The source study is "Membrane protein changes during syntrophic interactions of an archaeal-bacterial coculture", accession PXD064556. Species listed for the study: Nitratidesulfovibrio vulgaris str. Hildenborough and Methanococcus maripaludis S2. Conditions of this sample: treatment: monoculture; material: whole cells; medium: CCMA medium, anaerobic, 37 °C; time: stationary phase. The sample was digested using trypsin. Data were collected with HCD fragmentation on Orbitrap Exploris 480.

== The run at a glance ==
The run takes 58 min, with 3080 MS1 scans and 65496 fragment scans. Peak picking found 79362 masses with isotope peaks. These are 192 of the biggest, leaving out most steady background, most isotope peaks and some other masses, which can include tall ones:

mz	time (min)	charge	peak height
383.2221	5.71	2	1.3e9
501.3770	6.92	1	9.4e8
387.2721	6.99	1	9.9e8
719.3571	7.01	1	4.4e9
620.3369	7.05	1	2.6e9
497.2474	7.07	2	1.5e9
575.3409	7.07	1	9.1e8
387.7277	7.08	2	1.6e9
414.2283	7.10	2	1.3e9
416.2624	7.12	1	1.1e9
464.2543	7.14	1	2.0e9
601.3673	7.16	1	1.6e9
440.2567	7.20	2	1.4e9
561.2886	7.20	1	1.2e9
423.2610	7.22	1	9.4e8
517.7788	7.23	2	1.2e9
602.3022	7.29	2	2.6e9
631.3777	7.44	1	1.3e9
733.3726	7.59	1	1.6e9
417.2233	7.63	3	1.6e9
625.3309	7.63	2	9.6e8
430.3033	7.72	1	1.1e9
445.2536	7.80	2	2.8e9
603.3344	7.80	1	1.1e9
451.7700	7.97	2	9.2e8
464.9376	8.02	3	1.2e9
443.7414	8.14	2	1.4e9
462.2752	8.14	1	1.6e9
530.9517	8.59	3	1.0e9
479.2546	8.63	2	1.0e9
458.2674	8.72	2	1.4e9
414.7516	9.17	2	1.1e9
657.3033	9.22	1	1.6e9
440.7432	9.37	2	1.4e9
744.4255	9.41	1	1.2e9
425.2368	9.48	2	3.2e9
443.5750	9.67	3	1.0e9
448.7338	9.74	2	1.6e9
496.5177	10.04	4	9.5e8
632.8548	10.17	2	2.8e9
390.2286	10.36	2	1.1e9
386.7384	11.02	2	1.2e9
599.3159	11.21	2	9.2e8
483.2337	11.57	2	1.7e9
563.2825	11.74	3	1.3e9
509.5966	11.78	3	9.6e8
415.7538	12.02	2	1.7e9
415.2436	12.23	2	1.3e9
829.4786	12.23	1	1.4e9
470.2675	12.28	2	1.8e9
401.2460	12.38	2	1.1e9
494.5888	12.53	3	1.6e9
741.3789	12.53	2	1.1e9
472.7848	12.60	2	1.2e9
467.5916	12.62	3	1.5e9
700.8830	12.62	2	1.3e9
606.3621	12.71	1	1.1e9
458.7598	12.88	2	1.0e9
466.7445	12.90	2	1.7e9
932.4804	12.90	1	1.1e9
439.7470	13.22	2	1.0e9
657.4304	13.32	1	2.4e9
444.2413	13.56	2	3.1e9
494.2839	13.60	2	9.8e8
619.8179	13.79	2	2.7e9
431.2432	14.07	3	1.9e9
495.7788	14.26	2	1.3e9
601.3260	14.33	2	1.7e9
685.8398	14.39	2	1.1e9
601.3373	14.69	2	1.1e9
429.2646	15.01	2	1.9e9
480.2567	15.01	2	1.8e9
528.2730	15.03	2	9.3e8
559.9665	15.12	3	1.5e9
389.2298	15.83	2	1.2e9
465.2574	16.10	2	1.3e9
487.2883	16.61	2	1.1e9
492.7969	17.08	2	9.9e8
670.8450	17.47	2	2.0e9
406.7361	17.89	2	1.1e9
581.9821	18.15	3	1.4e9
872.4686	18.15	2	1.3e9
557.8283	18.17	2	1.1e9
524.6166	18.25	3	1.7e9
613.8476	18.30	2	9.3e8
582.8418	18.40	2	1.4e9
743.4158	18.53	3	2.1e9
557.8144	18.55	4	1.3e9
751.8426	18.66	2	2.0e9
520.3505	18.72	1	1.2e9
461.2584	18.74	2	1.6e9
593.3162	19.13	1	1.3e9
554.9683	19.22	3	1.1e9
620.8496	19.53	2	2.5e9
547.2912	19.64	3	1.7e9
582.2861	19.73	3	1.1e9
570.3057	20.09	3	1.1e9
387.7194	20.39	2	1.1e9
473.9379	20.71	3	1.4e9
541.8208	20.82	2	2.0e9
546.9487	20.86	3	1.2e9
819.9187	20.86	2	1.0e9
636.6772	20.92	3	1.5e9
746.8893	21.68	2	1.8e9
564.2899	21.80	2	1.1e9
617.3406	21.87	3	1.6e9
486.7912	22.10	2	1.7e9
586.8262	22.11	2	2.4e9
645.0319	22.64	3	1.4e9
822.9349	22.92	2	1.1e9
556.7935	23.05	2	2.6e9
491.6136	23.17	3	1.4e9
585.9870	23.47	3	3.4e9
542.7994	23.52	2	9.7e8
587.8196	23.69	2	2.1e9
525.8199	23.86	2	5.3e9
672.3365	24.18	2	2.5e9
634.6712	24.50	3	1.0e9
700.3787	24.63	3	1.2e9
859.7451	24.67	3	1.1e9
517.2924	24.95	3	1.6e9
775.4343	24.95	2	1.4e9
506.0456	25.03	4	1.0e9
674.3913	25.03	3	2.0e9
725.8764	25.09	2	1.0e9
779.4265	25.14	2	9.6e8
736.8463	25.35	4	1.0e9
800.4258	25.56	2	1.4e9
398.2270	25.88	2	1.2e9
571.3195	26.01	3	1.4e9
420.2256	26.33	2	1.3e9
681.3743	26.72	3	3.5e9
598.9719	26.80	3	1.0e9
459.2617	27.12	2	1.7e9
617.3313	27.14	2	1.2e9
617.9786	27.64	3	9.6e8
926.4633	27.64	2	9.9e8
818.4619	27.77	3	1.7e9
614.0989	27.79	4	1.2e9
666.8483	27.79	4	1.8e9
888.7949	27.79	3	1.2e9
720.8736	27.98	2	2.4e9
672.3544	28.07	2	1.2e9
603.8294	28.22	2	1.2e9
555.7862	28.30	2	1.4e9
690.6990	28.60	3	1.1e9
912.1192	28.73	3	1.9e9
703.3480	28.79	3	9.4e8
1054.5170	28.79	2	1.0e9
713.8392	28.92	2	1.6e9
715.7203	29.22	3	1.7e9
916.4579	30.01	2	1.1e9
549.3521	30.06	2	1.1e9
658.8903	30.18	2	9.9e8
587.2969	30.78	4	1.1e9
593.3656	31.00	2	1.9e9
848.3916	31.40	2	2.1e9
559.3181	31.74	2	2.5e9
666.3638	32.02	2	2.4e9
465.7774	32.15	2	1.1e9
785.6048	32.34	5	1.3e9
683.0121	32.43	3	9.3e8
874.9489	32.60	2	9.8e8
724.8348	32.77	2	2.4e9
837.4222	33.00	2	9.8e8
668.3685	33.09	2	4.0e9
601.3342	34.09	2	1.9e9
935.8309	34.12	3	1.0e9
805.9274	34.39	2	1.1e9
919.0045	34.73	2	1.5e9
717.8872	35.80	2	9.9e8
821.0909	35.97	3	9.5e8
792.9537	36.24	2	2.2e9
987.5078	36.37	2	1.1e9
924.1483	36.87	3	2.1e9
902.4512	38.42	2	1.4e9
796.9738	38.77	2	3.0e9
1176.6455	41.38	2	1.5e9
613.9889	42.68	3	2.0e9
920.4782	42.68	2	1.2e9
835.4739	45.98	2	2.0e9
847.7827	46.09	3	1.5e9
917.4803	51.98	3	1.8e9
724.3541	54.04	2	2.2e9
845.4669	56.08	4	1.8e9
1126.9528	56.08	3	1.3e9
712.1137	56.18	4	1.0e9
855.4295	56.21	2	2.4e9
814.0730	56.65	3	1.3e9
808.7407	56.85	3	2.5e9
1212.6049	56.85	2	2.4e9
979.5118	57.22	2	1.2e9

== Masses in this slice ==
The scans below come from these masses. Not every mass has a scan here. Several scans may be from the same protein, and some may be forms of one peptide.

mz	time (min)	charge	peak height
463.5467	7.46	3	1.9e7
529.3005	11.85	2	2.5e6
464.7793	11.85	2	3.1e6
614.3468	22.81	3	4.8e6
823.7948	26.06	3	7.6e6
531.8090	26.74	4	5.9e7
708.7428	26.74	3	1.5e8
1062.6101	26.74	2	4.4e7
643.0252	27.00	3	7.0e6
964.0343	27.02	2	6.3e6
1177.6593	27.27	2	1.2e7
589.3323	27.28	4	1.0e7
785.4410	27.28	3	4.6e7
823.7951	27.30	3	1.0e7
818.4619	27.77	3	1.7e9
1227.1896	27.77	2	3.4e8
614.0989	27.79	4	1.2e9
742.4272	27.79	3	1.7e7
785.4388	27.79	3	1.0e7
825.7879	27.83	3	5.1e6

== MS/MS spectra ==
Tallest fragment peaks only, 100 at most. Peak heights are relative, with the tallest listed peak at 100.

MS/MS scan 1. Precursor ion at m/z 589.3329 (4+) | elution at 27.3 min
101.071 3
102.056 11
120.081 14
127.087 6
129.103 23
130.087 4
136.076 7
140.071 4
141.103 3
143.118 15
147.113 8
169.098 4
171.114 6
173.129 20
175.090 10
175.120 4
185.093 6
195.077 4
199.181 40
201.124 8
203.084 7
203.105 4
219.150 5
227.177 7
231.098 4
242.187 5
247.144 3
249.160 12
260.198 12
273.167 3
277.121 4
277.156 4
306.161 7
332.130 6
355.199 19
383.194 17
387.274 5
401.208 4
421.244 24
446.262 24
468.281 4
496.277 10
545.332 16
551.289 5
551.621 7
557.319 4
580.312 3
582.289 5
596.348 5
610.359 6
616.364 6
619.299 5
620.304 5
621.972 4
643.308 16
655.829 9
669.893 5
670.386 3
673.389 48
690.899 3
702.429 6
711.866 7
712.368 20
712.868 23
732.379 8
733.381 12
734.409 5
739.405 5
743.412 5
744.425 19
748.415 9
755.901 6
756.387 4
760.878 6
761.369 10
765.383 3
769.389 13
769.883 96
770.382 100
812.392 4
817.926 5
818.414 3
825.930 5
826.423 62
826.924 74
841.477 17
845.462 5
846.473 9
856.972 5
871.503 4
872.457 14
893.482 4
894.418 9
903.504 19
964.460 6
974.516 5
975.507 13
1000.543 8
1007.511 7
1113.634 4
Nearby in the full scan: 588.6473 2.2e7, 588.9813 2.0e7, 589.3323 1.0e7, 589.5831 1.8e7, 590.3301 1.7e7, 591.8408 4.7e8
Top candidate: ETGIIKPGDKVVFEPAGAVGEIK [0.99]
Fragment assignments: 102.06 is a1 | 120.08 is F immonium | 129.10 is y1-H2O | 130.09 is y1-NH3 | 147.11 is y1 | 203.11 is a2 | 231.10 is b2 | 242.19 is y2-H2O | 260.20 is y2 | 273.17 is y5(2+) | 383.19 is b4-H2O | 401.21 is b4 | 421.24 is y9(2+) | 446.26 is y4 | 496.28 is b5-H2O | 545.33 is y5 | 580.31 is b17(3+) | 610.36 is b12-H2O(2+) | 616.36 is y6 | 673.39 is y7 | 744.43 is y8 | 748.42 is b14-H2O(2+) | 841.48 is y9 | 856.97 is y17(2+) | 893.48 is b9-H2O | 974.52 is b20-H2O(2+)

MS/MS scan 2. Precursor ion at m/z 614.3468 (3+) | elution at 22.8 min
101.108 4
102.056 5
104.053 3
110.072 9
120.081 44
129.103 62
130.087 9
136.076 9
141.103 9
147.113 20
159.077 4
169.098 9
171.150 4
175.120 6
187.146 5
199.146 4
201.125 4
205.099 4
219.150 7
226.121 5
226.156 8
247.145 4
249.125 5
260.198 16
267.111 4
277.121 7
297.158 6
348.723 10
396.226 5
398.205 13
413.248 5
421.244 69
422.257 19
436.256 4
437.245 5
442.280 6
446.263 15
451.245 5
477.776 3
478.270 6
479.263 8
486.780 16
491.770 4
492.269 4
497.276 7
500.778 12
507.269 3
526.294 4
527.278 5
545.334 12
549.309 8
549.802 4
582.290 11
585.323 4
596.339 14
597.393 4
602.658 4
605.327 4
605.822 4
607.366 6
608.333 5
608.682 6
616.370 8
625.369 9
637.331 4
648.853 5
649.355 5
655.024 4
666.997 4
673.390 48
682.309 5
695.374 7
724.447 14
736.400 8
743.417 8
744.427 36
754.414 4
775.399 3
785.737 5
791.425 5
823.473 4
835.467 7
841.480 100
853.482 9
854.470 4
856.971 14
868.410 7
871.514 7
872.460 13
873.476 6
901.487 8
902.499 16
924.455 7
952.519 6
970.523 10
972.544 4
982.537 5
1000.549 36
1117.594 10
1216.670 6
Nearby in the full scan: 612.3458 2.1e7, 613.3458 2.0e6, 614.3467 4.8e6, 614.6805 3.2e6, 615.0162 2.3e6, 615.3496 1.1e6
Against scan 1, this peptide measures about 513.28 Da lighter. Shared peaks include scan 1's y4, y5, y6, y7, y8, y9, y9(2+) and y17(2+).
Top candidate: KPGDKVVFEPAGAVGEIK [0.99]
Fragment assignments: 101.11 is a1 | 102.06 is E immonium | 120.08 is F immonium | 129.10 is y1-H2O | 130.09 is y1-NH3 | 141.10 is internal PA-CO | 147.11 is y1 | 169.10 is internal PA | 171.15 is internal VV-CO | 199.15 is internal VV | 219.15 is internal VF-CO | 226.12 is internal PAG | 226.16 is b2 | 247.15 is internal VF | 249.13 is internal FE-CO | 260.20 is y2 | 277.12 is internal FE | 297.16 is internal PAGA | 396.23 is internal PAGAV | 398.21 is b4 | 421.24 is y9(2+) | 436.26 is b8(2+) | 446.26 is y4 | 491.77 is b9-H2O(2+) | 492.27 is b9-NH3(2+) | 497.28 is internal PGDKV | 500.78 is b9(2+) | 545.33 is y5 | 549.31 is b10(2+) | 596.34 is internal PGDKVV | 616.37 is y6 | 625.37 is b6 | 648.85 is b13(2+) | 649.36 is b13(2+)+i | 673.39 is y7 | 744.43 is y8 | 791.43 is b16(2+) | 823.47 is y9-H2O | 841.48 is y9 | 856.97 is y17(2+) | 871.51 is b8 | 952.52 is y10-H2O | 970.52 is y10 | 982.54 is b9-H2O | 1000.55 is b9 | 1117.59 is y11 | 1216.67 is y12

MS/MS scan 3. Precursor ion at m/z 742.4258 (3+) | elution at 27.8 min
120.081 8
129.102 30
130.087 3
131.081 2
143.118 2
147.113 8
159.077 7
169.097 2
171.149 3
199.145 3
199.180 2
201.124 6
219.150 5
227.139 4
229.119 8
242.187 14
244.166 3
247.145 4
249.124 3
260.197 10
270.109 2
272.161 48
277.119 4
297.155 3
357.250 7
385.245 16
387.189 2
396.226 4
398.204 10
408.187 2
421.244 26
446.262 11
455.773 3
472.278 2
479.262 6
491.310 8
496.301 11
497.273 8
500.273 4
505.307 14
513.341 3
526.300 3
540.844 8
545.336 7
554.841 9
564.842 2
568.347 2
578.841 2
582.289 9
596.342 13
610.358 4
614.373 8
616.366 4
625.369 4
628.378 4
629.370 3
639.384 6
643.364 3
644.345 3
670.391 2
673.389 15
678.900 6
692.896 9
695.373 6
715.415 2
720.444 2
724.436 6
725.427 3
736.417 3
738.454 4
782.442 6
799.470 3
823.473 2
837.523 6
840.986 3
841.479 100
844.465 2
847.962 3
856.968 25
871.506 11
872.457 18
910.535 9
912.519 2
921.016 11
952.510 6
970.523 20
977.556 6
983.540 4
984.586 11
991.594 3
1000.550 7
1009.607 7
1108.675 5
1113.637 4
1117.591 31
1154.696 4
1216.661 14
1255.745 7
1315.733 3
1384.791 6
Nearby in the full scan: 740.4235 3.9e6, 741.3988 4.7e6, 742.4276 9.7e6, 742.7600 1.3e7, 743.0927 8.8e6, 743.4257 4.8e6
Against scan 1, the neutral mass is about 129.05 Da lighter. Shared peaks include that scan's y2, y4, y5, y6, y7, y9, y9(2+) and y17(2+). Moved by the same mass: that scan's b4 to 272.16 (b3 here).
Top candidate: TGIIKPGDKVVFEPAGAVGEIK [0.99]
Fragment assignments: 120.08 is F immonium | 129.10 is y1-H2O | 130.09 is y1-NH3 | 131.08 is a2 | 147.11 is y1 | 159.08 is b2 | 169.10 is internal PA | 171.15 is internal VV-CO | 199.15 is internal VV | 219.15 is internal VF-CO | 242.19 is y2-H2O | 244.17 is a3 | 247.15 is internal VF | 249.12 is internal FE-CO | 260.20 is y2 | 270.11 is internal PGD | 272.16 is b3 | 277.12 is internal FE | 297.16 is internal PAGA | 357.25 is a4 | 385.25 is b4 | 396.23 is internal PAGAV | 398.20 is internal KPGD | 421.24 is y9(2+) | 446.26 is y4 | 455.77 is b9(2+) | 496.30 is b10-H2O(2+) | 497.27 is internal PGDKV | 505.31 is b10(2+) | 513.34 is b5 | 545.34 is y5 | 554.84 is b11(2+) | 596.34 is internal PGDKVV | 616.37 is y6 | 628.38 is b12(2+) | 673.39 is y7 | 692.90 is b13(2+) | 736.42 is parent-H2O(3+) | 782.44 is b8 | 823.47 is y9-H2O | 841.48 is y9 | 847.96 is y17-H2O(2+) | 856.97 is y17(2+) | 910.54 is b9 | 921.02 is y18(2+) | 952.51 is y10-H2O | 970.52 is y10 | 977.56 is y19(2+) | 983.54 is b20(2+) | 991.59 is b10-H2O | 1009.61 is b10 | 1108.68 is b11 | 1117.59 is y11 | 1216.66 is y12 | 1255.75 is b12 | 1315.73 is y13 | 1384.79 is b13

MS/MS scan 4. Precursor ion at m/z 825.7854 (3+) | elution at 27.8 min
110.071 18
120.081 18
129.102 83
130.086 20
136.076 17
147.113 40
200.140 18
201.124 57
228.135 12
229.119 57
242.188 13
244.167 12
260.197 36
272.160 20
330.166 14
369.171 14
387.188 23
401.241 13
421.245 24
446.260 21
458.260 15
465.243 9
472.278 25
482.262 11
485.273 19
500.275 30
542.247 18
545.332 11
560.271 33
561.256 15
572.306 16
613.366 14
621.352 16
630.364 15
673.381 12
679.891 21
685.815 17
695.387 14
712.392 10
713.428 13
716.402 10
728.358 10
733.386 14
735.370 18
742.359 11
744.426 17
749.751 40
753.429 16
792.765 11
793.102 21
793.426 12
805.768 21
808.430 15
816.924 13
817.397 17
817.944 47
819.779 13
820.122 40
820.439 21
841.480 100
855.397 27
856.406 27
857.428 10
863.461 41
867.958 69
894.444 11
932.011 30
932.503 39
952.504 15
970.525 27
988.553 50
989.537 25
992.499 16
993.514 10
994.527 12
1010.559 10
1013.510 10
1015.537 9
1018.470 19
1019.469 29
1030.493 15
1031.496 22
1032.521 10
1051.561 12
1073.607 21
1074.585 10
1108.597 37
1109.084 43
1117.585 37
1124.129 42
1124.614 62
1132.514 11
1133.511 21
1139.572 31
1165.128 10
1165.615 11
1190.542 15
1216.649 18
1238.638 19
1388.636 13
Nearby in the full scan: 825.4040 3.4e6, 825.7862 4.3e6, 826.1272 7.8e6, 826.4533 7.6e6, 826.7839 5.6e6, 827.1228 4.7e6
Compared with scan 1, the neutral mass is about 121.03 Da heavier. Recurring here: that scan's y1, y2, y4, y5, y7, y8, y9 and y9(2+).
Top candidate: VETGIIKPGDKVVFEPAGAVGEIK + a sodium ion in place of a proton (+21.982 Da) (site open) [0.90]
Fragment assignments: 120.08 is F immonium | 129.10 is y1-H2O | 130.09 is y1-NH3 | 147.11 is y1 | 201.12 is a2 | 228.14 is internal GAV | 229.12 is b2 | 242.19 is y2-H2O | 260.20 is y2 | 272.16 is internal TGI | 330.17 is b3 | 369.17 is b4-H2O | 387.19 is b4 | 421.25 is y9(2+) | 446.26 is y4 | 472.28 is a5 | 482.26 is b5-H2O | 500.28 is b5 | 545.33 is y5 | 572.31 is b11-NH3(2+) | 613.37 is b6 | 621.35 is b12-H2O(2+) | 630.36 is b12(2+) | 673.38 is y7 | 679.89 is b13(2+) | 744.43 is y8 | 749.75 is y22(3+) | 753.43 is b14(2+) | 792.77 is y23(3+) | 793.10 is y23(3+)+i | 817.94 is b15(2+) | 819.78 is parent-H2O(3+) | 820.12 is parent-NH3(3+) | 841.48 is y9 | 867.96 is y17(2+) | 932.01 is y18(2+) | 952.50 is y10-H2O | 970.53 is y10 | 988.55 is y19(2+) | 1015.54 is b20(2+) | 1032.52 is b10 | 1073.61 is y21(2+) | 1108.60 is b22(2+) | 1117.59 is y11 | 1124.13 is y22(2+) | 1165.13 is b23(2+) | 1216.65 is y12

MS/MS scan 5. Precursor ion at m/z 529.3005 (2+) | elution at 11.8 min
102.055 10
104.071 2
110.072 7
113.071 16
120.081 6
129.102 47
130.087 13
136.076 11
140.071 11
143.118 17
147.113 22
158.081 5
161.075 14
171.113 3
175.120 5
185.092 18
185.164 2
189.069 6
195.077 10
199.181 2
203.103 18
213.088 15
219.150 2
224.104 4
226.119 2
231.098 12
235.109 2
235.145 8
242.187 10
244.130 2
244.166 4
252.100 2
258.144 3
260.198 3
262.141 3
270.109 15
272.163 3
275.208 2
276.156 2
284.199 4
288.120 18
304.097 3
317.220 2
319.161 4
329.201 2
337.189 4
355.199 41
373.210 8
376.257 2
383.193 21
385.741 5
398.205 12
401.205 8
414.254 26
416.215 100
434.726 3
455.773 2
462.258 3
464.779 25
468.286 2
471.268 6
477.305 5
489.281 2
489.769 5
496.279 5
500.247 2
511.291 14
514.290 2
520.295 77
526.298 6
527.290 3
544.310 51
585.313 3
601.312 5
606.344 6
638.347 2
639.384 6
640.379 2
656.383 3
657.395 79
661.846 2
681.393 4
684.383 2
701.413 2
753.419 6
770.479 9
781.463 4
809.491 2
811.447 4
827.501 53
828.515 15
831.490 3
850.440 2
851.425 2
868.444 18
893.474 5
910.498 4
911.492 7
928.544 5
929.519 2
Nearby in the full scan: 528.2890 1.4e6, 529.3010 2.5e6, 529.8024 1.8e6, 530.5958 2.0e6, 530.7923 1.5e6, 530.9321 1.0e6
Against scan 1, this peptide measures about 1296.72 Da lighter. Shared peaks include scan 1's b2, b4 and y1.
Top candidate: ETGIIKPGDK [0.99]
Fragment assignments: 102.06 is a1 | 129.10 is y1-H2O | 130.09 is y1-NH3 | 143.12 is internal GI-CO | 147.11 is y1 | 171.11 is internal GI | 203.10 is a2 | 213.09 is b2-H2O | 231.10 is b2 | 242.19 is internal IK | 244.13 is y2-H2O | 262.14 is y2 | 270.11 is b3-H2O | 272.16 is internal TGI | 284.20 is internal GII | 288.12 is b3 | 319.16 is y3 | 329.20 is y6(2+) | 373.21 is a4 | 383.19 is b4-H2O | 385.74 is y7(2+) | 398.21 is y4-H2O | 401.21 is b4 | 414.25 is y8(2+) | 416.22 is y4 | 455.77 is y9-H2O(2+) | 464.78 is y9(2+) | 496.28 is b5-H2O | 514.29 is b5 | 520.30 is parent-H2O(2+) | 526.30 is y5-H2O | 544.31 is y5 | 639.38 is y6-H2O | 657.40 is y6 | 770.48 is y7 | 809.49 is y8-H2O | 827.50 is y8 | 893.47 is b9-H2O | 911.49 is b9 | 928.54 is y9

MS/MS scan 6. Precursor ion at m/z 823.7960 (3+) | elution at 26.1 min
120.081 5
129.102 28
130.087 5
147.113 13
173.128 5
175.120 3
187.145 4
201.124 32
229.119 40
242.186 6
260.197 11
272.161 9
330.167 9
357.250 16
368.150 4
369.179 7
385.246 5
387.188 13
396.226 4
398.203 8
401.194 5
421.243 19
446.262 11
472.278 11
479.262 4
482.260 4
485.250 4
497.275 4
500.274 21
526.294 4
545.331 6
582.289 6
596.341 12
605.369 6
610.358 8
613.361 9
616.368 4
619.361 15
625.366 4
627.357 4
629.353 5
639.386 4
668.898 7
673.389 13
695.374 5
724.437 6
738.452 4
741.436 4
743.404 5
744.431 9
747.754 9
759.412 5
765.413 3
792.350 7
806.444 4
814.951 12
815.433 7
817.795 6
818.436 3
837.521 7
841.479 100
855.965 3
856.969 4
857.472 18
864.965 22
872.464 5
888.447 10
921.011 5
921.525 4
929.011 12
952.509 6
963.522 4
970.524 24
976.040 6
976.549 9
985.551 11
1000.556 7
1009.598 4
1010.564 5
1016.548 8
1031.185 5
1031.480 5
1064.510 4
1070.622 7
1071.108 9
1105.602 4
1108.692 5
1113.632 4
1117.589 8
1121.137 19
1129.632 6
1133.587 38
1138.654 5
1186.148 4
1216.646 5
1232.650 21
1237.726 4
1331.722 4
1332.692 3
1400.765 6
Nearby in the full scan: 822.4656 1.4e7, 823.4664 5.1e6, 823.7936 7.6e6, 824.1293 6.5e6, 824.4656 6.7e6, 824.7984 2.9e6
Top candidate: no peptide assigned

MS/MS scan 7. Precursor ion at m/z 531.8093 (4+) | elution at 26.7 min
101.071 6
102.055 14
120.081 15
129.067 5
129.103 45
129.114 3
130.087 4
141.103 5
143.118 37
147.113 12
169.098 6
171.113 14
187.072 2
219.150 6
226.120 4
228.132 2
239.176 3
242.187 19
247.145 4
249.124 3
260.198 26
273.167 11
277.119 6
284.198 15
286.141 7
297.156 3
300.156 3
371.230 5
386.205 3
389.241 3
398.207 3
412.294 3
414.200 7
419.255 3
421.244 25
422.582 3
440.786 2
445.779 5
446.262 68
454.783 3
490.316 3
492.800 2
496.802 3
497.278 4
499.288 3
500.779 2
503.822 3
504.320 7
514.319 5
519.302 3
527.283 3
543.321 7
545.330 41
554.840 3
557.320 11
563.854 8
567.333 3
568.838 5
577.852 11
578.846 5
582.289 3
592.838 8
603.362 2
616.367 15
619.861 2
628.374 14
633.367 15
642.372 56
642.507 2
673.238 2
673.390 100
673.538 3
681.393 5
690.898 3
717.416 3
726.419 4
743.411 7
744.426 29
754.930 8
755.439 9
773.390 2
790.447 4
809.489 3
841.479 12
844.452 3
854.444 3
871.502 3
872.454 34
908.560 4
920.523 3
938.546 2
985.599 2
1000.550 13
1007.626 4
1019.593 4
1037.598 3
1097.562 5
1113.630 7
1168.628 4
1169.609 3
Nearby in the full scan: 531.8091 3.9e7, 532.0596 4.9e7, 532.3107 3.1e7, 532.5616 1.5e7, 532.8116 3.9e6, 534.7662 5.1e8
Relative to scan 3, this peptide measures about 101.05 Da lighter. The peaks in common include that scan's y1, y2, y4, y5, y6, y7, y9 and y9(2+). Shifted by that mass: that scan's b3 to 171.11 (b2 here), b4 to 284.20 (b3 here), b5 to 412.29 (b4 here), b8 to 681.39 (b7 here), b9 to 809.49 (b8 here).
Top candidate: GIIKPGDKVVFEPAGAVGEIK [0.99]
Fragment assignments: 101.07 is internal AG-CO | 102.06 is E immonium | 120.08 is F immonium | 129.07 is internal AG | 129.10 is y1-H2O | 130.09 is y1-NH3 | 141.10 is internal PA-CO | 143.12 is a2 | 147.11 is y1 | 169.10 is internal PA | 171.11 is b2 | 187.07 is internal GE | 219.15 is internal VF-CO | 226.12 is internal PAG | 242.19 is y2-H2O | 247.15 is internal VF | 249.12 is internal FE-CO | 260.20 is y2 | 273.17 is y5(2+) | 277.12 is internal FE | 284.20 is b3 | 286.14 is internal VGE | 297.16 is internal PAGA | 300.16 is internal GEI | 371.23 is y3-H2O | 389.24 is y3 | 398.21 is internal KPGD | 412.29 is b4 | 421.24 is y9(2+) | 445.78 is b9-H2O(2+) | 446.26 is y4 | 454.78 is b9(2+) | 504.32 is b10(2+) | 545.33 is y5 | 577.85 is b11(2+) | 616.37 is y6 | 633.37 is b12-H2O(2+) | 642.37 is b12(2+) | 673.39 is y7 | 681.39 is b7 | 690.90 is b13(2+) | 717.42 is b14-H2O(2+) | 726.42 is b14(2+) | 744.43 is y8 | 754.93 is b15(2+) | 790.45 is b16(2+) | 809.49 is b8 | 841.48 is y9 | 908.56 is b9 | 1007.63 is b10

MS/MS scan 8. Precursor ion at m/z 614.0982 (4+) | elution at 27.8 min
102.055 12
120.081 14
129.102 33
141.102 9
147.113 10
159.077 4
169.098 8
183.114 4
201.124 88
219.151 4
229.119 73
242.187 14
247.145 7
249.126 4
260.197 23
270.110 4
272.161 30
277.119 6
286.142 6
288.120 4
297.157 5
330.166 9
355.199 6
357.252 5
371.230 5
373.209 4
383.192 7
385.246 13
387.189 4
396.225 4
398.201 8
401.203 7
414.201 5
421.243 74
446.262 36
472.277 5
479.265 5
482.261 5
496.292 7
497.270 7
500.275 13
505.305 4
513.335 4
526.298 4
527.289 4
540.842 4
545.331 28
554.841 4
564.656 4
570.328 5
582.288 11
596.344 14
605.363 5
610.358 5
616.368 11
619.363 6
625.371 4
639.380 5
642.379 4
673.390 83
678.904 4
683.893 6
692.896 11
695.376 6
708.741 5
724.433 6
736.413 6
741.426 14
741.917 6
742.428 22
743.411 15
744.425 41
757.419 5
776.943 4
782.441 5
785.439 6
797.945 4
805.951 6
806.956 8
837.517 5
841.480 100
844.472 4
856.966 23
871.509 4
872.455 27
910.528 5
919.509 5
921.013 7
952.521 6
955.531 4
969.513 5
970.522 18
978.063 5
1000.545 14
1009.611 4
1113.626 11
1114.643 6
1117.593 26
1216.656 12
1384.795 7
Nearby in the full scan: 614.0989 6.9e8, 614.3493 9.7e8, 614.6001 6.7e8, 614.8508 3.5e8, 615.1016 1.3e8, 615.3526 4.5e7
Relative to scan 4, the neutral mass is about 21.97 Da lighter. Shared peaks include scan 4's y5, y7, y8, y9, y9(2+), y10, y11 and y12. Moved by the same mass, divided by the ion's charge: that scan's b14(2+) to 742.43, b15(2+) to 806.96, y17(2+) to 856.97, y18(2+) to 921.01, y23(3+) to 785.44.
Top candidate: VETGIIKPGDKVVFEPAGAVGEIK [0.99]
Fragment assignments: 102.06 is E immonium | 120.08 is F immonium | 129.10 is y1-H2O | 141.10 is internal PA-CO | 147.11 is y1 | 159.08 is internal TG | 169.10 is internal PA | 201.12 is a2 | 219.15 is internal VF-CO | 229.12 is b2 | 242.19 is y2-H2O | 247.15 is internal VF | 249.13 is internal FE-CO | 260.20 is y2 | 270.11 is internal PGD | 272.16 is internal TGI | 277.12 is internal FE | 286.14 is internal VGE | 288.12 is internal ETG | 297.16 is internal PAGA | 330.17 is b3 | 371.23 is b7(2+) | 385.25 is internal TGII | 387.19 is b4 | 396.23 is internal PAGAV | 398.20 is internal KPGD | 401.20 is internal ETGI | 421.24 is y9(2+) | 446.26 is y4 | 472.28 is a5 | 482.26 is b5-H2O | 497.27 is b10-NH3(2+) | 500.28 is b5 | 545.33 is y5 | 596.34 is internal PGDKVV | 610.36 is b12-H2O(2+) | 616.37 is y6 | 619.36 is b12(2+) | 673.39 is y7 | 708.74 is y21(3+) | 724.43 is b7-NH3 | 742.43 is b14(2+) | 744.43 is y8 | 785.44 is y23(3+) | 797.95 is b15-H2O(2+) | 806.96 is b15(2+) | 841.48 is y9 | 856.97 is y17(2+) | 919.51 is b18(2+) | 921.01 is y18(2+) | 952.52 is y10-H2O | 970.52 is y10 | 1117.59 is y11 | 1216.66 is y12

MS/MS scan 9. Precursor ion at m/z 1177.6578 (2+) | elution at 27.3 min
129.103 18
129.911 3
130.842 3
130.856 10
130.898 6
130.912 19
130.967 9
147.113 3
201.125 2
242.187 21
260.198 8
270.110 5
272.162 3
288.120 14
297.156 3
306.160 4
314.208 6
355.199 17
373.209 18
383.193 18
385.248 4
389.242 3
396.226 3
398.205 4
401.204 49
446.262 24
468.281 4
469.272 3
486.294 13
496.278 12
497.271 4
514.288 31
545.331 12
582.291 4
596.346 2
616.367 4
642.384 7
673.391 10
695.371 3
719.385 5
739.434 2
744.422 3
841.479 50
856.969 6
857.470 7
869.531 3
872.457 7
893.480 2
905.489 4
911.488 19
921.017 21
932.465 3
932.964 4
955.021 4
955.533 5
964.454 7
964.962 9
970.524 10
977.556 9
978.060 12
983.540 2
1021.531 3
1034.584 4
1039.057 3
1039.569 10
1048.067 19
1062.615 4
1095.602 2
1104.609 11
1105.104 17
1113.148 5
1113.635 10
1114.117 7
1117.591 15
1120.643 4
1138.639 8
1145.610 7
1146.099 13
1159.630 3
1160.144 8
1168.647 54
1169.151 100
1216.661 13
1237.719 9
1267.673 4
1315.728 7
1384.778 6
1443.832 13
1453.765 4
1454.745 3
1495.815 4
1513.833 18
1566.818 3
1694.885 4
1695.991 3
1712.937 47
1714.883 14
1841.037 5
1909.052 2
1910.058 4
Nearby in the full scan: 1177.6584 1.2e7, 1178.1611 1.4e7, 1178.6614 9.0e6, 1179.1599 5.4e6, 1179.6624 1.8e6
The same neutral mass as scan 1, in a different charge state and at about the same time. Recurring here: scan 1's y2, y4, y5, y6, y7, y8, y9 and y17(2+).
Top candidate: ETGIIKPGDKVVFEPAGAVGEIK [0.99]
Fragment assignments: 129.10 is y1-H2O | 147.11 is y1 | 242.19 is y2-H2O | 260.20 is y2 | 270.11 is b3-H2O | 272.16 is internal TGI | 288.12 is b3 | 297.16 is internal PAGA | 373.21 is a4 | 383.19 is b4-H2O | 385.25 is internal TGII | 389.24 is y3 | 396.23 is internal PAGAV | 398.21 is internal KPGD | 401.20 is b4 | 446.26 is y4 | 486.29 is a5 | 496.28 is b5-H2O | 497.27 is internal PGDKV | 514.29 is b5 | 545.33 is y5 | 596.35 is internal PGDKVV | 616.37 is y6 | 642.38 is b6 | 673.39 is y7 | 739.43 is b7 | 744.42 is y8 | 841.48 is y9 | 856.97 is y17(2+) | 857.47 is y17(2+)+i | 893.48 is b9-H2O | 905.49 is b18(2+) | 911.49 is b9 | 921.02 is y18(2+) | 955.02 is b19(2+) | 970.52 is y10 | 977.56 is y19(2+) | 978.06 is y19(2+)+i | 983.54 is b20(2+) | 1039.06 is b21-H2O(2+) | 1039.57 is b10 | 1048.07 is b21(2+) | 1062.62 is y21(2+) | 1095.60 is b22-H2O(2+) | 1104.61 is b22(2+) | 1105.10 is b22(2+)+i | 1117.59 is y11 | 1120.64 is b11-H2O | 1138.64 is b11 | 1168.65 is parent-H2O(2+) | 1169.15 is parent-NH3(2+) | 1216.66 is y12 | 1237.72 is b12 | 1315.73 is y13 | 1384.78 is b13 | 1443.83 is y14 | 1495.82 is b14-H2O | 1513.83 is b14 | 1712.94 is y17 | 1841.04 is y18 | 1909.05 is b19 | 1910.06 is b19+i

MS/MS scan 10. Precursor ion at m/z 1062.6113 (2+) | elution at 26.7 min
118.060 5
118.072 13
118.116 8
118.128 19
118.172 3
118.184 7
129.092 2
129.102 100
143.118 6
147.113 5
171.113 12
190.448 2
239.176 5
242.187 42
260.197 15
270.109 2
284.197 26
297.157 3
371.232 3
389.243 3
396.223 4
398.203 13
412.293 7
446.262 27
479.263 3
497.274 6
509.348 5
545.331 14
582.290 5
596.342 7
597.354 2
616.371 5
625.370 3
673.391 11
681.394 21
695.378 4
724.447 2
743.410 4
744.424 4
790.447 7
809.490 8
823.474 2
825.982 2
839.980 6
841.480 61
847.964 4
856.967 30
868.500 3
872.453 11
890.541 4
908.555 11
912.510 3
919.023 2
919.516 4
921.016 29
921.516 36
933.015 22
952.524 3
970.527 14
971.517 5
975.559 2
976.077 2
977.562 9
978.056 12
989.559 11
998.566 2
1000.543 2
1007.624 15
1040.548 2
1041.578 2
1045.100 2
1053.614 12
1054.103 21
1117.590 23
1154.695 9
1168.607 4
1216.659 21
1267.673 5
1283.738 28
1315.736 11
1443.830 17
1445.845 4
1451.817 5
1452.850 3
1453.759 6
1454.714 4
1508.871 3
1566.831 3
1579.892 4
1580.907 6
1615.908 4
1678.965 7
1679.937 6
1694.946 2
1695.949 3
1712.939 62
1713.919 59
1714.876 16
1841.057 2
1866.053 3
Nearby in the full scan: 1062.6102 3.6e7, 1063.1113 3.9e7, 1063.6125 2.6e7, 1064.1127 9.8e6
Same neutral mass as scan 7, at another charge and at about the same time. Shared peaks include scan 7's y2, y3, y4, y5, y6, y7, y8 and y9.
Top candidate: GIIKPGDKVVFEPAGAVGEIK [0.99]
Fragment assignments: 129.10 is y1-H2O | 143.12 is a2 | 147.11 is y1 | 171.11 is b2 | 242.19 is y2-H2O | 260.20 is y2 | 270.11 is internal PGD | 284.20 is b3 | 297.16 is internal PAGA | 371.23 is y3-H2O | 389.24 is y3 | 396.22 is internal PAGAV | 398.20 is internal KPGD | 412.29 is b4 | 446.26 is y4 | 497.27 is internal PGDKV | 509.35 is b5 | 545.33 is y5 | 596.34 is internal PGDKVV | 616.37 is y6 | 673.39 is y7 | 681.39 is b7 | 744.42 is y8 | 790.45 is b16(2+) | 809.49 is b8 | 823.47 is y9-H2O | 839.98 is b17(2+) | 841.48 is y9 | 847.96 is y17-H2O(2+) | 856.97 is y17(2+) | 868.50 is b18(2+) | 890.54 is b9-H2O | 908.56 is b9 | 912.51 is y18-NH3(2+) | 921.02 is y18(2+) | 921.52 is y18(2+)+i | 933.02 is b19(2+) | 952.52 is y10-H2O | 970.53 is y10 | 977.56 is y19(2+) | 978.06 is y19(2+)+i | 989.56 is b20(2+) | 1007.62 is b10 | 1053.61 is parent-H2O(2+) | 1054.10 is parent-NH3(2+) | 1117.59 is y11 | 1154.70 is b11 | 1216.66 is y12 | 1283.74 is b12 | 1315.74 is y13 | 1443.83 is y14 | 1451.82 is b14 | 1508.87 is b15 | 1579.89 is b16 | 1580.91 is b16+i | 1678.97 is b17 | 1712.94 is y17

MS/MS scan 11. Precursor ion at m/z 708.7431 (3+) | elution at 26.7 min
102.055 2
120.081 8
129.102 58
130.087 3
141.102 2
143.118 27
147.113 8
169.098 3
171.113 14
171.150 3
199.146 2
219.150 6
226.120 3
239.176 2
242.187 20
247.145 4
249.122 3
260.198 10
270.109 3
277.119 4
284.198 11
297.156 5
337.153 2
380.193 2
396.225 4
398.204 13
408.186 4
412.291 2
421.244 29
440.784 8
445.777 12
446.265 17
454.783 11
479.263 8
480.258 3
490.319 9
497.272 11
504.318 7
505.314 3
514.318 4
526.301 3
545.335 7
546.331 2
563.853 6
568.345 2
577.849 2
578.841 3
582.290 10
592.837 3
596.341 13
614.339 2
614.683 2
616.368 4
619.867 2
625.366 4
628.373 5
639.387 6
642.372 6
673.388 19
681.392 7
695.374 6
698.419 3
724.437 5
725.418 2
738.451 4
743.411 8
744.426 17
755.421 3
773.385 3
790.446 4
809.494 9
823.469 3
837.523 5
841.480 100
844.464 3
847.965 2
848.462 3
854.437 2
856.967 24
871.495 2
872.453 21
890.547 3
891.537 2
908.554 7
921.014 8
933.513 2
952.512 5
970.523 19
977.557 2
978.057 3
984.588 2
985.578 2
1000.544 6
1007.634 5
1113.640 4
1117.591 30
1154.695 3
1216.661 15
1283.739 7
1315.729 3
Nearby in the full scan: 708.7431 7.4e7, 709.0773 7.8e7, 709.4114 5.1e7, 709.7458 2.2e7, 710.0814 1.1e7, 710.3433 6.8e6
The same neutral mass as scan 10, at another charge and at about the same time. The peaks in common include that scan's y9, y10, y11, y12, y13, y17(2+), y18(2+) and y19(2+).
Top candidate: GIIKPGDKVVFEPAGAVGEIK [0.99]
Fragment assignments: 102.06 is E immonium | 120.08 is F immonium | 129.10 is y1-H2O | 130.09 is y1-NH3 | 141.10 is internal PA-CO | 143.12 is a2 | 147.11 is y1 | 169.10 is internal PA | 171.11 is b2 | 171.15 is internal VV-CO | 199.15 is internal VV | 219.15 is internal VF-CO | 226.12 is internal PAG | 242.19 is y2-H2O | 247.15 is internal VF | 249.12 is internal FE-CO | 260.20 is y2 | 270.11 is internal PGD | 277.12 is internal FE | 284.20 is b3 | 297.16 is internal PAGA | 396.23 is internal PAGAV | 398.20 is internal KPGD | 412.29 is b4 | 421.24 is y9(2+) | 445.78 is b9-H2O(2+) | 446.27 is y4 | 454.78 is b9(2+) | 497.27 is internal PGDKV | 504.32 is b10(2+) | 545.34 is y5 | 577.85 is b11(2+) | 596.34 is internal PGDKVV | 616.37 is y6 | 642.37 is b12(2+) | 673.39 is y7 | 681.39 is b7 | 744.43 is y8 | 790.45 is b16(2+) | 809.49 is b8 | 823.47 is y9-H2O | 841.48 is y9 | 847.97 is y17-H2O(2+) | 848.46 is y17-NH3(2+) | 856.97 is y17(2+) | 890.55 is b9-H2O | 891.54 is b9-NH3 | 908.55 is b9 | 921.01 is y18(2+) | 952.51 is y10-H2O | 970.52 is y10 | 977.56 is y19(2+) | 978.06 is y19(2+)+i | 1007.63 is b10 | 1117.59 is y11 | 1154.70 is b11 | 1216.66 is y12 | 1283.74 is b12 | 1315.73 is y13

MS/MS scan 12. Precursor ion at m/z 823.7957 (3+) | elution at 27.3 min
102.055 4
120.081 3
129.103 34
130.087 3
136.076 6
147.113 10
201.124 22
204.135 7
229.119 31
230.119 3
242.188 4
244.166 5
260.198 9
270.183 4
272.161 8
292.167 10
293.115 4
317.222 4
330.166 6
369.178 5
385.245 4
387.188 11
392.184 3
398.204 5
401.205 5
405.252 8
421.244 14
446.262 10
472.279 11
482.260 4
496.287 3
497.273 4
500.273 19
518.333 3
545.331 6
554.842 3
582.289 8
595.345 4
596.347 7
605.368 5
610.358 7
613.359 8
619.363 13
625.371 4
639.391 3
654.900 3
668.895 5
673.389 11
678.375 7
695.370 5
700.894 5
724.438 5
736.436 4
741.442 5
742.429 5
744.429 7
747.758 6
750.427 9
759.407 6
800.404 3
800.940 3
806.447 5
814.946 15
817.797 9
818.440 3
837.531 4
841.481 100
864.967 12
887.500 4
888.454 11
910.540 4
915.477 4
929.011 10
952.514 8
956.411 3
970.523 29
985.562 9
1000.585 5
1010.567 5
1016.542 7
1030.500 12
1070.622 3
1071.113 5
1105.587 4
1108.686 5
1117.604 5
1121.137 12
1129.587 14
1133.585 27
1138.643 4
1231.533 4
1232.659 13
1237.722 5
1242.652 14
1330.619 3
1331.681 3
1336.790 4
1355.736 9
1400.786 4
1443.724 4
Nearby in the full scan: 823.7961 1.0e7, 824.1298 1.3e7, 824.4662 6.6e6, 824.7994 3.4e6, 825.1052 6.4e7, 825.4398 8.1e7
Top candidate: unassigned

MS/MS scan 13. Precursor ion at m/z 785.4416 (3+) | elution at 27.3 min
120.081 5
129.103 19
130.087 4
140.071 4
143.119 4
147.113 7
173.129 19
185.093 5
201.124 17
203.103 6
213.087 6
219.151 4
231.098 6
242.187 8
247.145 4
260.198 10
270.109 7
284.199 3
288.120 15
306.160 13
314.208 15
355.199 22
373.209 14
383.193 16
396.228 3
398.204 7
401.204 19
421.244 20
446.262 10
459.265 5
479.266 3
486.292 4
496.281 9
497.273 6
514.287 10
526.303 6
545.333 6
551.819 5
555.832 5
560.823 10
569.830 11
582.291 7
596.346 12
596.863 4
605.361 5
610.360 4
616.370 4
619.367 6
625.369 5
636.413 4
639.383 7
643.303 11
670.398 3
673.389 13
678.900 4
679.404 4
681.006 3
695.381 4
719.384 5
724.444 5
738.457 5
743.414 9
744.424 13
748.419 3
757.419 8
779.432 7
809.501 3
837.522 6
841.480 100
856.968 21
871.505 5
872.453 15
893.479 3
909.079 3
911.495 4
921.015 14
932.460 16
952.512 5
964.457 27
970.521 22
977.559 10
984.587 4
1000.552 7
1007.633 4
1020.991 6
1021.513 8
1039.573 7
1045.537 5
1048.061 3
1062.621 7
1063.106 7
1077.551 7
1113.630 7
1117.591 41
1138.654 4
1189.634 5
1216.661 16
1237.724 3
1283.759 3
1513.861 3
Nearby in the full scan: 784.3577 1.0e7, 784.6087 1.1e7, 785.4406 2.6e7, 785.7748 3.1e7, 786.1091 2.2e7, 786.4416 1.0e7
Same neutral mass as scan 1, at another charge and at about the same time. Shared peaks include that scan's y4, y5, y6, y7, y8, y9, y9(2+) and y17(2+).
Top candidate: ETGIIKPGDKVVFEPAGAVGEIK [0.99]
Fragment assignments: 120.08 is F immonium | 129.10 is y1-H2O | 130.09 is y1-NH3 | 147.11 is y1 | 203.10 is a2 | 213.09 is b2-H2O | 219.15 is internal VF-CO | 231.10 is b2 | 242.19 is y2-H2O | 247.15 is internal VF | 260.20 is y2 | 270.11 is b3-H2O | 284.20 is internal GII | 288.12 is b3 | 373.21 is a4 | 383.19 is b4-H2O | 396.23 is internal PAGAV | 398.20 is internal KPGD | 401.20 is b4 | 421.24 is y9(2+) | 446.26 is y4 | 486.29 is a5 | 496.28 is b5-H2O | 497.27 is internal PGDKV | 514.29 is b5 | 545.33 is y5 | 560.82 is b11-H2O(2+) | 569.83 is b11(2+) | 596.35 is internal PGDKVV | 610.36 is b12-H2O(2+) | 616.37 is y6 | 619.37 is b12(2+) | 673.39 is y7 | 744.42 is y8 | 748.42 is b14-H2O(2+) | 757.42 is b14(2+) | 779.43 is parent-H2O(3+) | 841.48 is y9 | 856.97 is y17(2+) | 893.48 is b9-H2O | 911.50 is b9 | 921.02 is y18(2+) | 952.51 is y10-H2O | 970.52 is y10 | 977.56 is y19(2+) | 1039.57 is b10 | 1048.06 is b21(2+) | 1062.62 is y21(2+) | 1117.59 is y11 | 1138.65 is b11 | 1216.66 is y12 | 1237.72 is b12

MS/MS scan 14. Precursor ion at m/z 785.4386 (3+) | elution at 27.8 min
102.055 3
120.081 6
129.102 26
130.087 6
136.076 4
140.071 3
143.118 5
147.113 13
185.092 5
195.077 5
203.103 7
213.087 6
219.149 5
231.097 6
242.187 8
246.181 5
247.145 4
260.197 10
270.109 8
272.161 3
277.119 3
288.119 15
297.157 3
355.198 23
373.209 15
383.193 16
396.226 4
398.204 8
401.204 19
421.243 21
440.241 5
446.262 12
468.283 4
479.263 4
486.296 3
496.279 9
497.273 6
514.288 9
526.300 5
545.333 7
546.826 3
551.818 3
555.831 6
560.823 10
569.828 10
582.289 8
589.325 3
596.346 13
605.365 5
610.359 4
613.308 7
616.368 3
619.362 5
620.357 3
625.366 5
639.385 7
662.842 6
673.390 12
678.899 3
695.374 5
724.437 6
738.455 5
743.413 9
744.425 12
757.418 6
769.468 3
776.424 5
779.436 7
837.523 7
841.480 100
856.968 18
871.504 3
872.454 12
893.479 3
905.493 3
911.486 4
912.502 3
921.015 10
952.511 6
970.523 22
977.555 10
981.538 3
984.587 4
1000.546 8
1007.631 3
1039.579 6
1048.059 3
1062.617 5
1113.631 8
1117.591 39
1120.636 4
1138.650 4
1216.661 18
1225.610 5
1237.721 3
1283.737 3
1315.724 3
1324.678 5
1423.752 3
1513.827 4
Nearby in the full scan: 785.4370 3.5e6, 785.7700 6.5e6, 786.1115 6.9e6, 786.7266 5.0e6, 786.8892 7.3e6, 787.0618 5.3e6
The same neutral mass as scan 9, in a different charge state. Shared peaks include that scan's y10, y11, y12, y13, y17(2+), y18(2+), y19(2+) and y21(2+).
Top candidate: ETGIIKPGDKVVFEPAGAVGEIK [0.99]
Fragment assignments: 102.06 is a1 | 120.08 is F immonium | 129.10 is y1-H2O | 130.09 is y1-NH3 | 147.11 is y1 | 203.10 is a2 | 213.09 is b2-H2O | 219.15 is internal VF-CO | 231.10 is b2 | 242.19 is y2-H2O | 247.15 is internal VF | 260.20 is y2 | 270.11 is b3-H2O | 272.16 is internal TGI | 277.12 is internal FE | 288.12 is b3 | 297.16 is internal PAGA | 373.21 is a4 | 383.19 is b4-H2O | 396.23 is internal PAGAV | 398.20 is internal KPGD | 401.20 is b4 | 421.24 is y9(2+) | 446.26 is y4 | 486.30 is a5 | 496.28 is b5-H2O | 497.27 is internal PGDKV | 514.29 is b5 | 545.33 is y5 | 560.82 is b11-H2O(2+) | 569.83 is b11(2+) | 610.36 is b12-H2O(2+) | 616.37 is y6 | 619.36 is b12(2+) | 673.39 is y7 | 744.43 is y8 | 757.42 is b14(2+) | 779.44 is parent-H2O(3+) | 841.48 is y9 | 856.97 is y17(2+) | 893.48 is b9-H2O | 905.49 is b18(2+) | 911.49 is b9 | 912.50 is y18-NH3(2+) | 921.02 is y18(2+) | 952.51 is y10-H2O | 970.52 is y10 | 977.56 is y19(2+) | 1039.58 is b10 | 1048.06 is b21(2+) | 1062.62 is y21(2+) | 1117.59 is y11 | 1120.64 is b11-H2O | 1138.65 is b11 | 1216.66 is y12 | 1237.72 is b12 | 1315.72 is y13 | 1513.83 is b14

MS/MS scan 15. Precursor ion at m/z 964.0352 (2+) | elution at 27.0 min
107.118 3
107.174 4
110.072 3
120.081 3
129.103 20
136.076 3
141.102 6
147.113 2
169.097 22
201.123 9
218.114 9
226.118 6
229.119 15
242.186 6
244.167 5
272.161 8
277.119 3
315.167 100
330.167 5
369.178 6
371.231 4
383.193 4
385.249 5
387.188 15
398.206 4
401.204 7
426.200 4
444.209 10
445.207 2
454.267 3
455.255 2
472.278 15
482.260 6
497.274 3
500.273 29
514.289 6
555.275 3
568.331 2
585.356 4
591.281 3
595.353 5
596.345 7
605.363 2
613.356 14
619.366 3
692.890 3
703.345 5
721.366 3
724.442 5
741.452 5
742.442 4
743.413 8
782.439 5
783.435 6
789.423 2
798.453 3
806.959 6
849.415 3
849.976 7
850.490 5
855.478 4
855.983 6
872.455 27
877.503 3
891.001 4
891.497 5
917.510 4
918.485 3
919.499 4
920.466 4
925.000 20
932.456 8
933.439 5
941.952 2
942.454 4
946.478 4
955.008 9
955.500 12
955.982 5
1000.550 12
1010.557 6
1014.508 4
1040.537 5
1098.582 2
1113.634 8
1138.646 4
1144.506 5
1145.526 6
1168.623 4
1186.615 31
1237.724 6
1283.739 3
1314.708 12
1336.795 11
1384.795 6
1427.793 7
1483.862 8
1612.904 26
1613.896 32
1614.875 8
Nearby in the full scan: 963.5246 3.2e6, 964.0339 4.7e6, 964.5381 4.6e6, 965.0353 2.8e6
Relative to scan 8, this peptide measures about 526.31 Da lighter. Recurring here: scan 8's b2, b3, b4, b5, b12(2+), b14(2+), b15(2+) and b18(2+). Moved by the same mass: that scan's y8 to 218.11 (y3 here), y9 to 315.17 (y4 here), y10 to 444.21 (y5 here), y11 to 591.28 (y6 here).
Top candidate: VETGIIKPGDKVVFEPAGA [0.99]
Fragment assignments: 120.08 is F immonium | 141.10 is internal PA-CO | 169.10 is internal PA | 201.12 is a2 | 218.11 is y3 | 226.12 is internal PAG | 229.12 is b2 | 242.19 is internal IK | 272.16 is internal TGI | 277.12 is internal FE | 315.17 is y4 | 330.17 is b3 | 369.18 is b4-H2O | 385.25 is internal TGII | 387.19 is b4 | 398.21 is internal KPGD | 401.20 is internal ETGI | 426.20 is y5-H2O | 444.21 is y5 | 445.21 is internal FEPA | 472.28 is a5 | 482.26 is b5-H2O | 497.27 is b10-NH3(2+) | 500.27 is b5 | 591.28 is y6 | 595.35 is b6-H2O | 596.35 is internal PGDKVV | 613.36 is b6 | 619.37 is b12(2+) | 741.45 is b7 | 742.44 is b14(2+) | 789.42 is y8 | 798.45 is b15-NH3(2+) | 806.96 is b15(2+) | 849.98 is y17(2+) | 855.48 is b16(2+) | 855.98 is b16(2+)+i | 877.50 is b9-H2O | 891.00 is b17(2+) | 891.50 is b17(2+)+i | 917.51 is y9 | 919.50 is b18(2+) | 1010.56 is b10 | 1138.65 is b11 | 1186.62 is y12 | 1237.72 is b12 | 1314.71 is y13 | 1336.80 is b13 | 1427.79 is y14 | 1483.86 is b14 | 1612.90 is b15 | 1613.90 is b15+i

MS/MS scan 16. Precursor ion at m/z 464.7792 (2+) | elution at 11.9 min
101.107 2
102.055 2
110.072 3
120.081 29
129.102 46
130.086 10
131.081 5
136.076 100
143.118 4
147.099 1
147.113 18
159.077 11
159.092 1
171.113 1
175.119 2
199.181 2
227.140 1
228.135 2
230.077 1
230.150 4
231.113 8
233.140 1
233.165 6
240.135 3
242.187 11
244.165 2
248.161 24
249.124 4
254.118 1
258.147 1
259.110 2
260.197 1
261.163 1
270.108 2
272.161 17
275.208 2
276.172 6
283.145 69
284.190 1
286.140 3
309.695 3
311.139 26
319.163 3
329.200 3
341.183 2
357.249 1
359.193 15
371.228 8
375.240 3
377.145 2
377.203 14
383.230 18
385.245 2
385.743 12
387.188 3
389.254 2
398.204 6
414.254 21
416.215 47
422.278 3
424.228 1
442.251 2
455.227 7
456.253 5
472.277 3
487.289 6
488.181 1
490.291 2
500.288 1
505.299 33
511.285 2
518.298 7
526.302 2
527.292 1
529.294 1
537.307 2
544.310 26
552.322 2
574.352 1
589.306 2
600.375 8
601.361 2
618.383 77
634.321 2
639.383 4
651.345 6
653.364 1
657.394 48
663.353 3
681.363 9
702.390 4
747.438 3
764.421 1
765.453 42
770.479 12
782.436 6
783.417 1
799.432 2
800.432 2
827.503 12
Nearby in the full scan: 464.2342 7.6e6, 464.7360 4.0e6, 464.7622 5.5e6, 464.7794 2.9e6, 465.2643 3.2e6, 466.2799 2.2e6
Relative to scan 5, this peptide measures about 129.04 Da lighter. The peaks in common include scan 5's y4, y5, y6, y6(2+), y7, y7(2+), y8 and y8(2+). Shifted by that mass: scan 5's b3 to 159.08 (b2 here), b4 to 272.16 (b3 here), b5 to 385.25 (b4 here), b9 to 782.44 (b8 here).
Top candidate: TGIIKPGDK [0.99]
Fragment assignments: 101.11 is K immonium | 129.10 is y1-H2O | 130.09 is y1-NH3 | 131.08 is a2 | 147.11 is y1 | 159.08 is b2 | 244.17 is a3 | 270.11 is internal PGD | 272.16 is b3 | 319.16 is y3 | 329.20 is y6(2+) | 357.25 is a4 | 385.25 is b4 | 385.74 is y7(2+) | 398.20 is y4-H2O | 414.25 is y8(2+) | 416.22 is y4 | 526.30 is y5-H2O | 544.31 is y5 | 639.38 is y6-H2O | 657.39 is y6 | 770.48 is y7 | 782.44 is b8 | 827.50 is y8

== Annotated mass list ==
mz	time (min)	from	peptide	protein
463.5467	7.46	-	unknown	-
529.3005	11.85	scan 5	ETGIIKPGDK	tuf
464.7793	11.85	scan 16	TGIIKPGDK	tuf
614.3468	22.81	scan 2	KPGDKVVFEPAGAVGEIK	tuf
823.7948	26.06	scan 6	unknown	-
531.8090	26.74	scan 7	GIIKPGDKVVFEPAGAVGEIK	tuf
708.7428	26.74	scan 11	GIIKPGDKVVFEPAGAVGEIK	tuf
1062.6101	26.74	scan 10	GIIKPGDKVVFEPAGAVGEIK	tuf
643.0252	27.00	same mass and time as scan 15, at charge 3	VETGIIKPGDKVVFEPAGA	tuf
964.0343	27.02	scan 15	VETGIIKPGDKVVFEPAGA	tuf
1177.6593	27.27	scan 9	ETGIIKPGDKVVFEPAGAVGEIK	tuf
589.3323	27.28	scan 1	ETGIIKPGDKVVFEPAGAVGEIK	tuf
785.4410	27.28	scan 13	ETGIIKPGDKVVFEPAGAVGEIK	tuf
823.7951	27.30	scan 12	unknown	-
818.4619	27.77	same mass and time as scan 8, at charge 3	VETGIIKPGDKVVFEPAGAVGEIK	tuf
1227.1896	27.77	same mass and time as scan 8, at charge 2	VETGIIKPGDKVVFEPAGAVGEIK	tuf
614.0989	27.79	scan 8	VETGIIKPGDKVVFEPAGAVGEIK	tuf
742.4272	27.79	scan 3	TGIIKPGDKVVFEPAGAVGEIK	tuf
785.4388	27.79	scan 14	ETGIIKPGDKVVFEPAGAVGEIK	tuf
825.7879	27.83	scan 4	VETGIIKPGDKVVFEPAGAVGEIK and a sodium ion in place of a proton (+21.982 Da), position not fixed by the fragments	tuf

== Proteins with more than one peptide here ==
- Scans 1, 2, 3, 4, 5, 7, 8, 9, 10, 11, 13, 14, 15 and 16: 8 peptides of Elongation factor 1-alpha (tuf, Q6LXI1). These scans cover residues 250-273 of its 428 residues.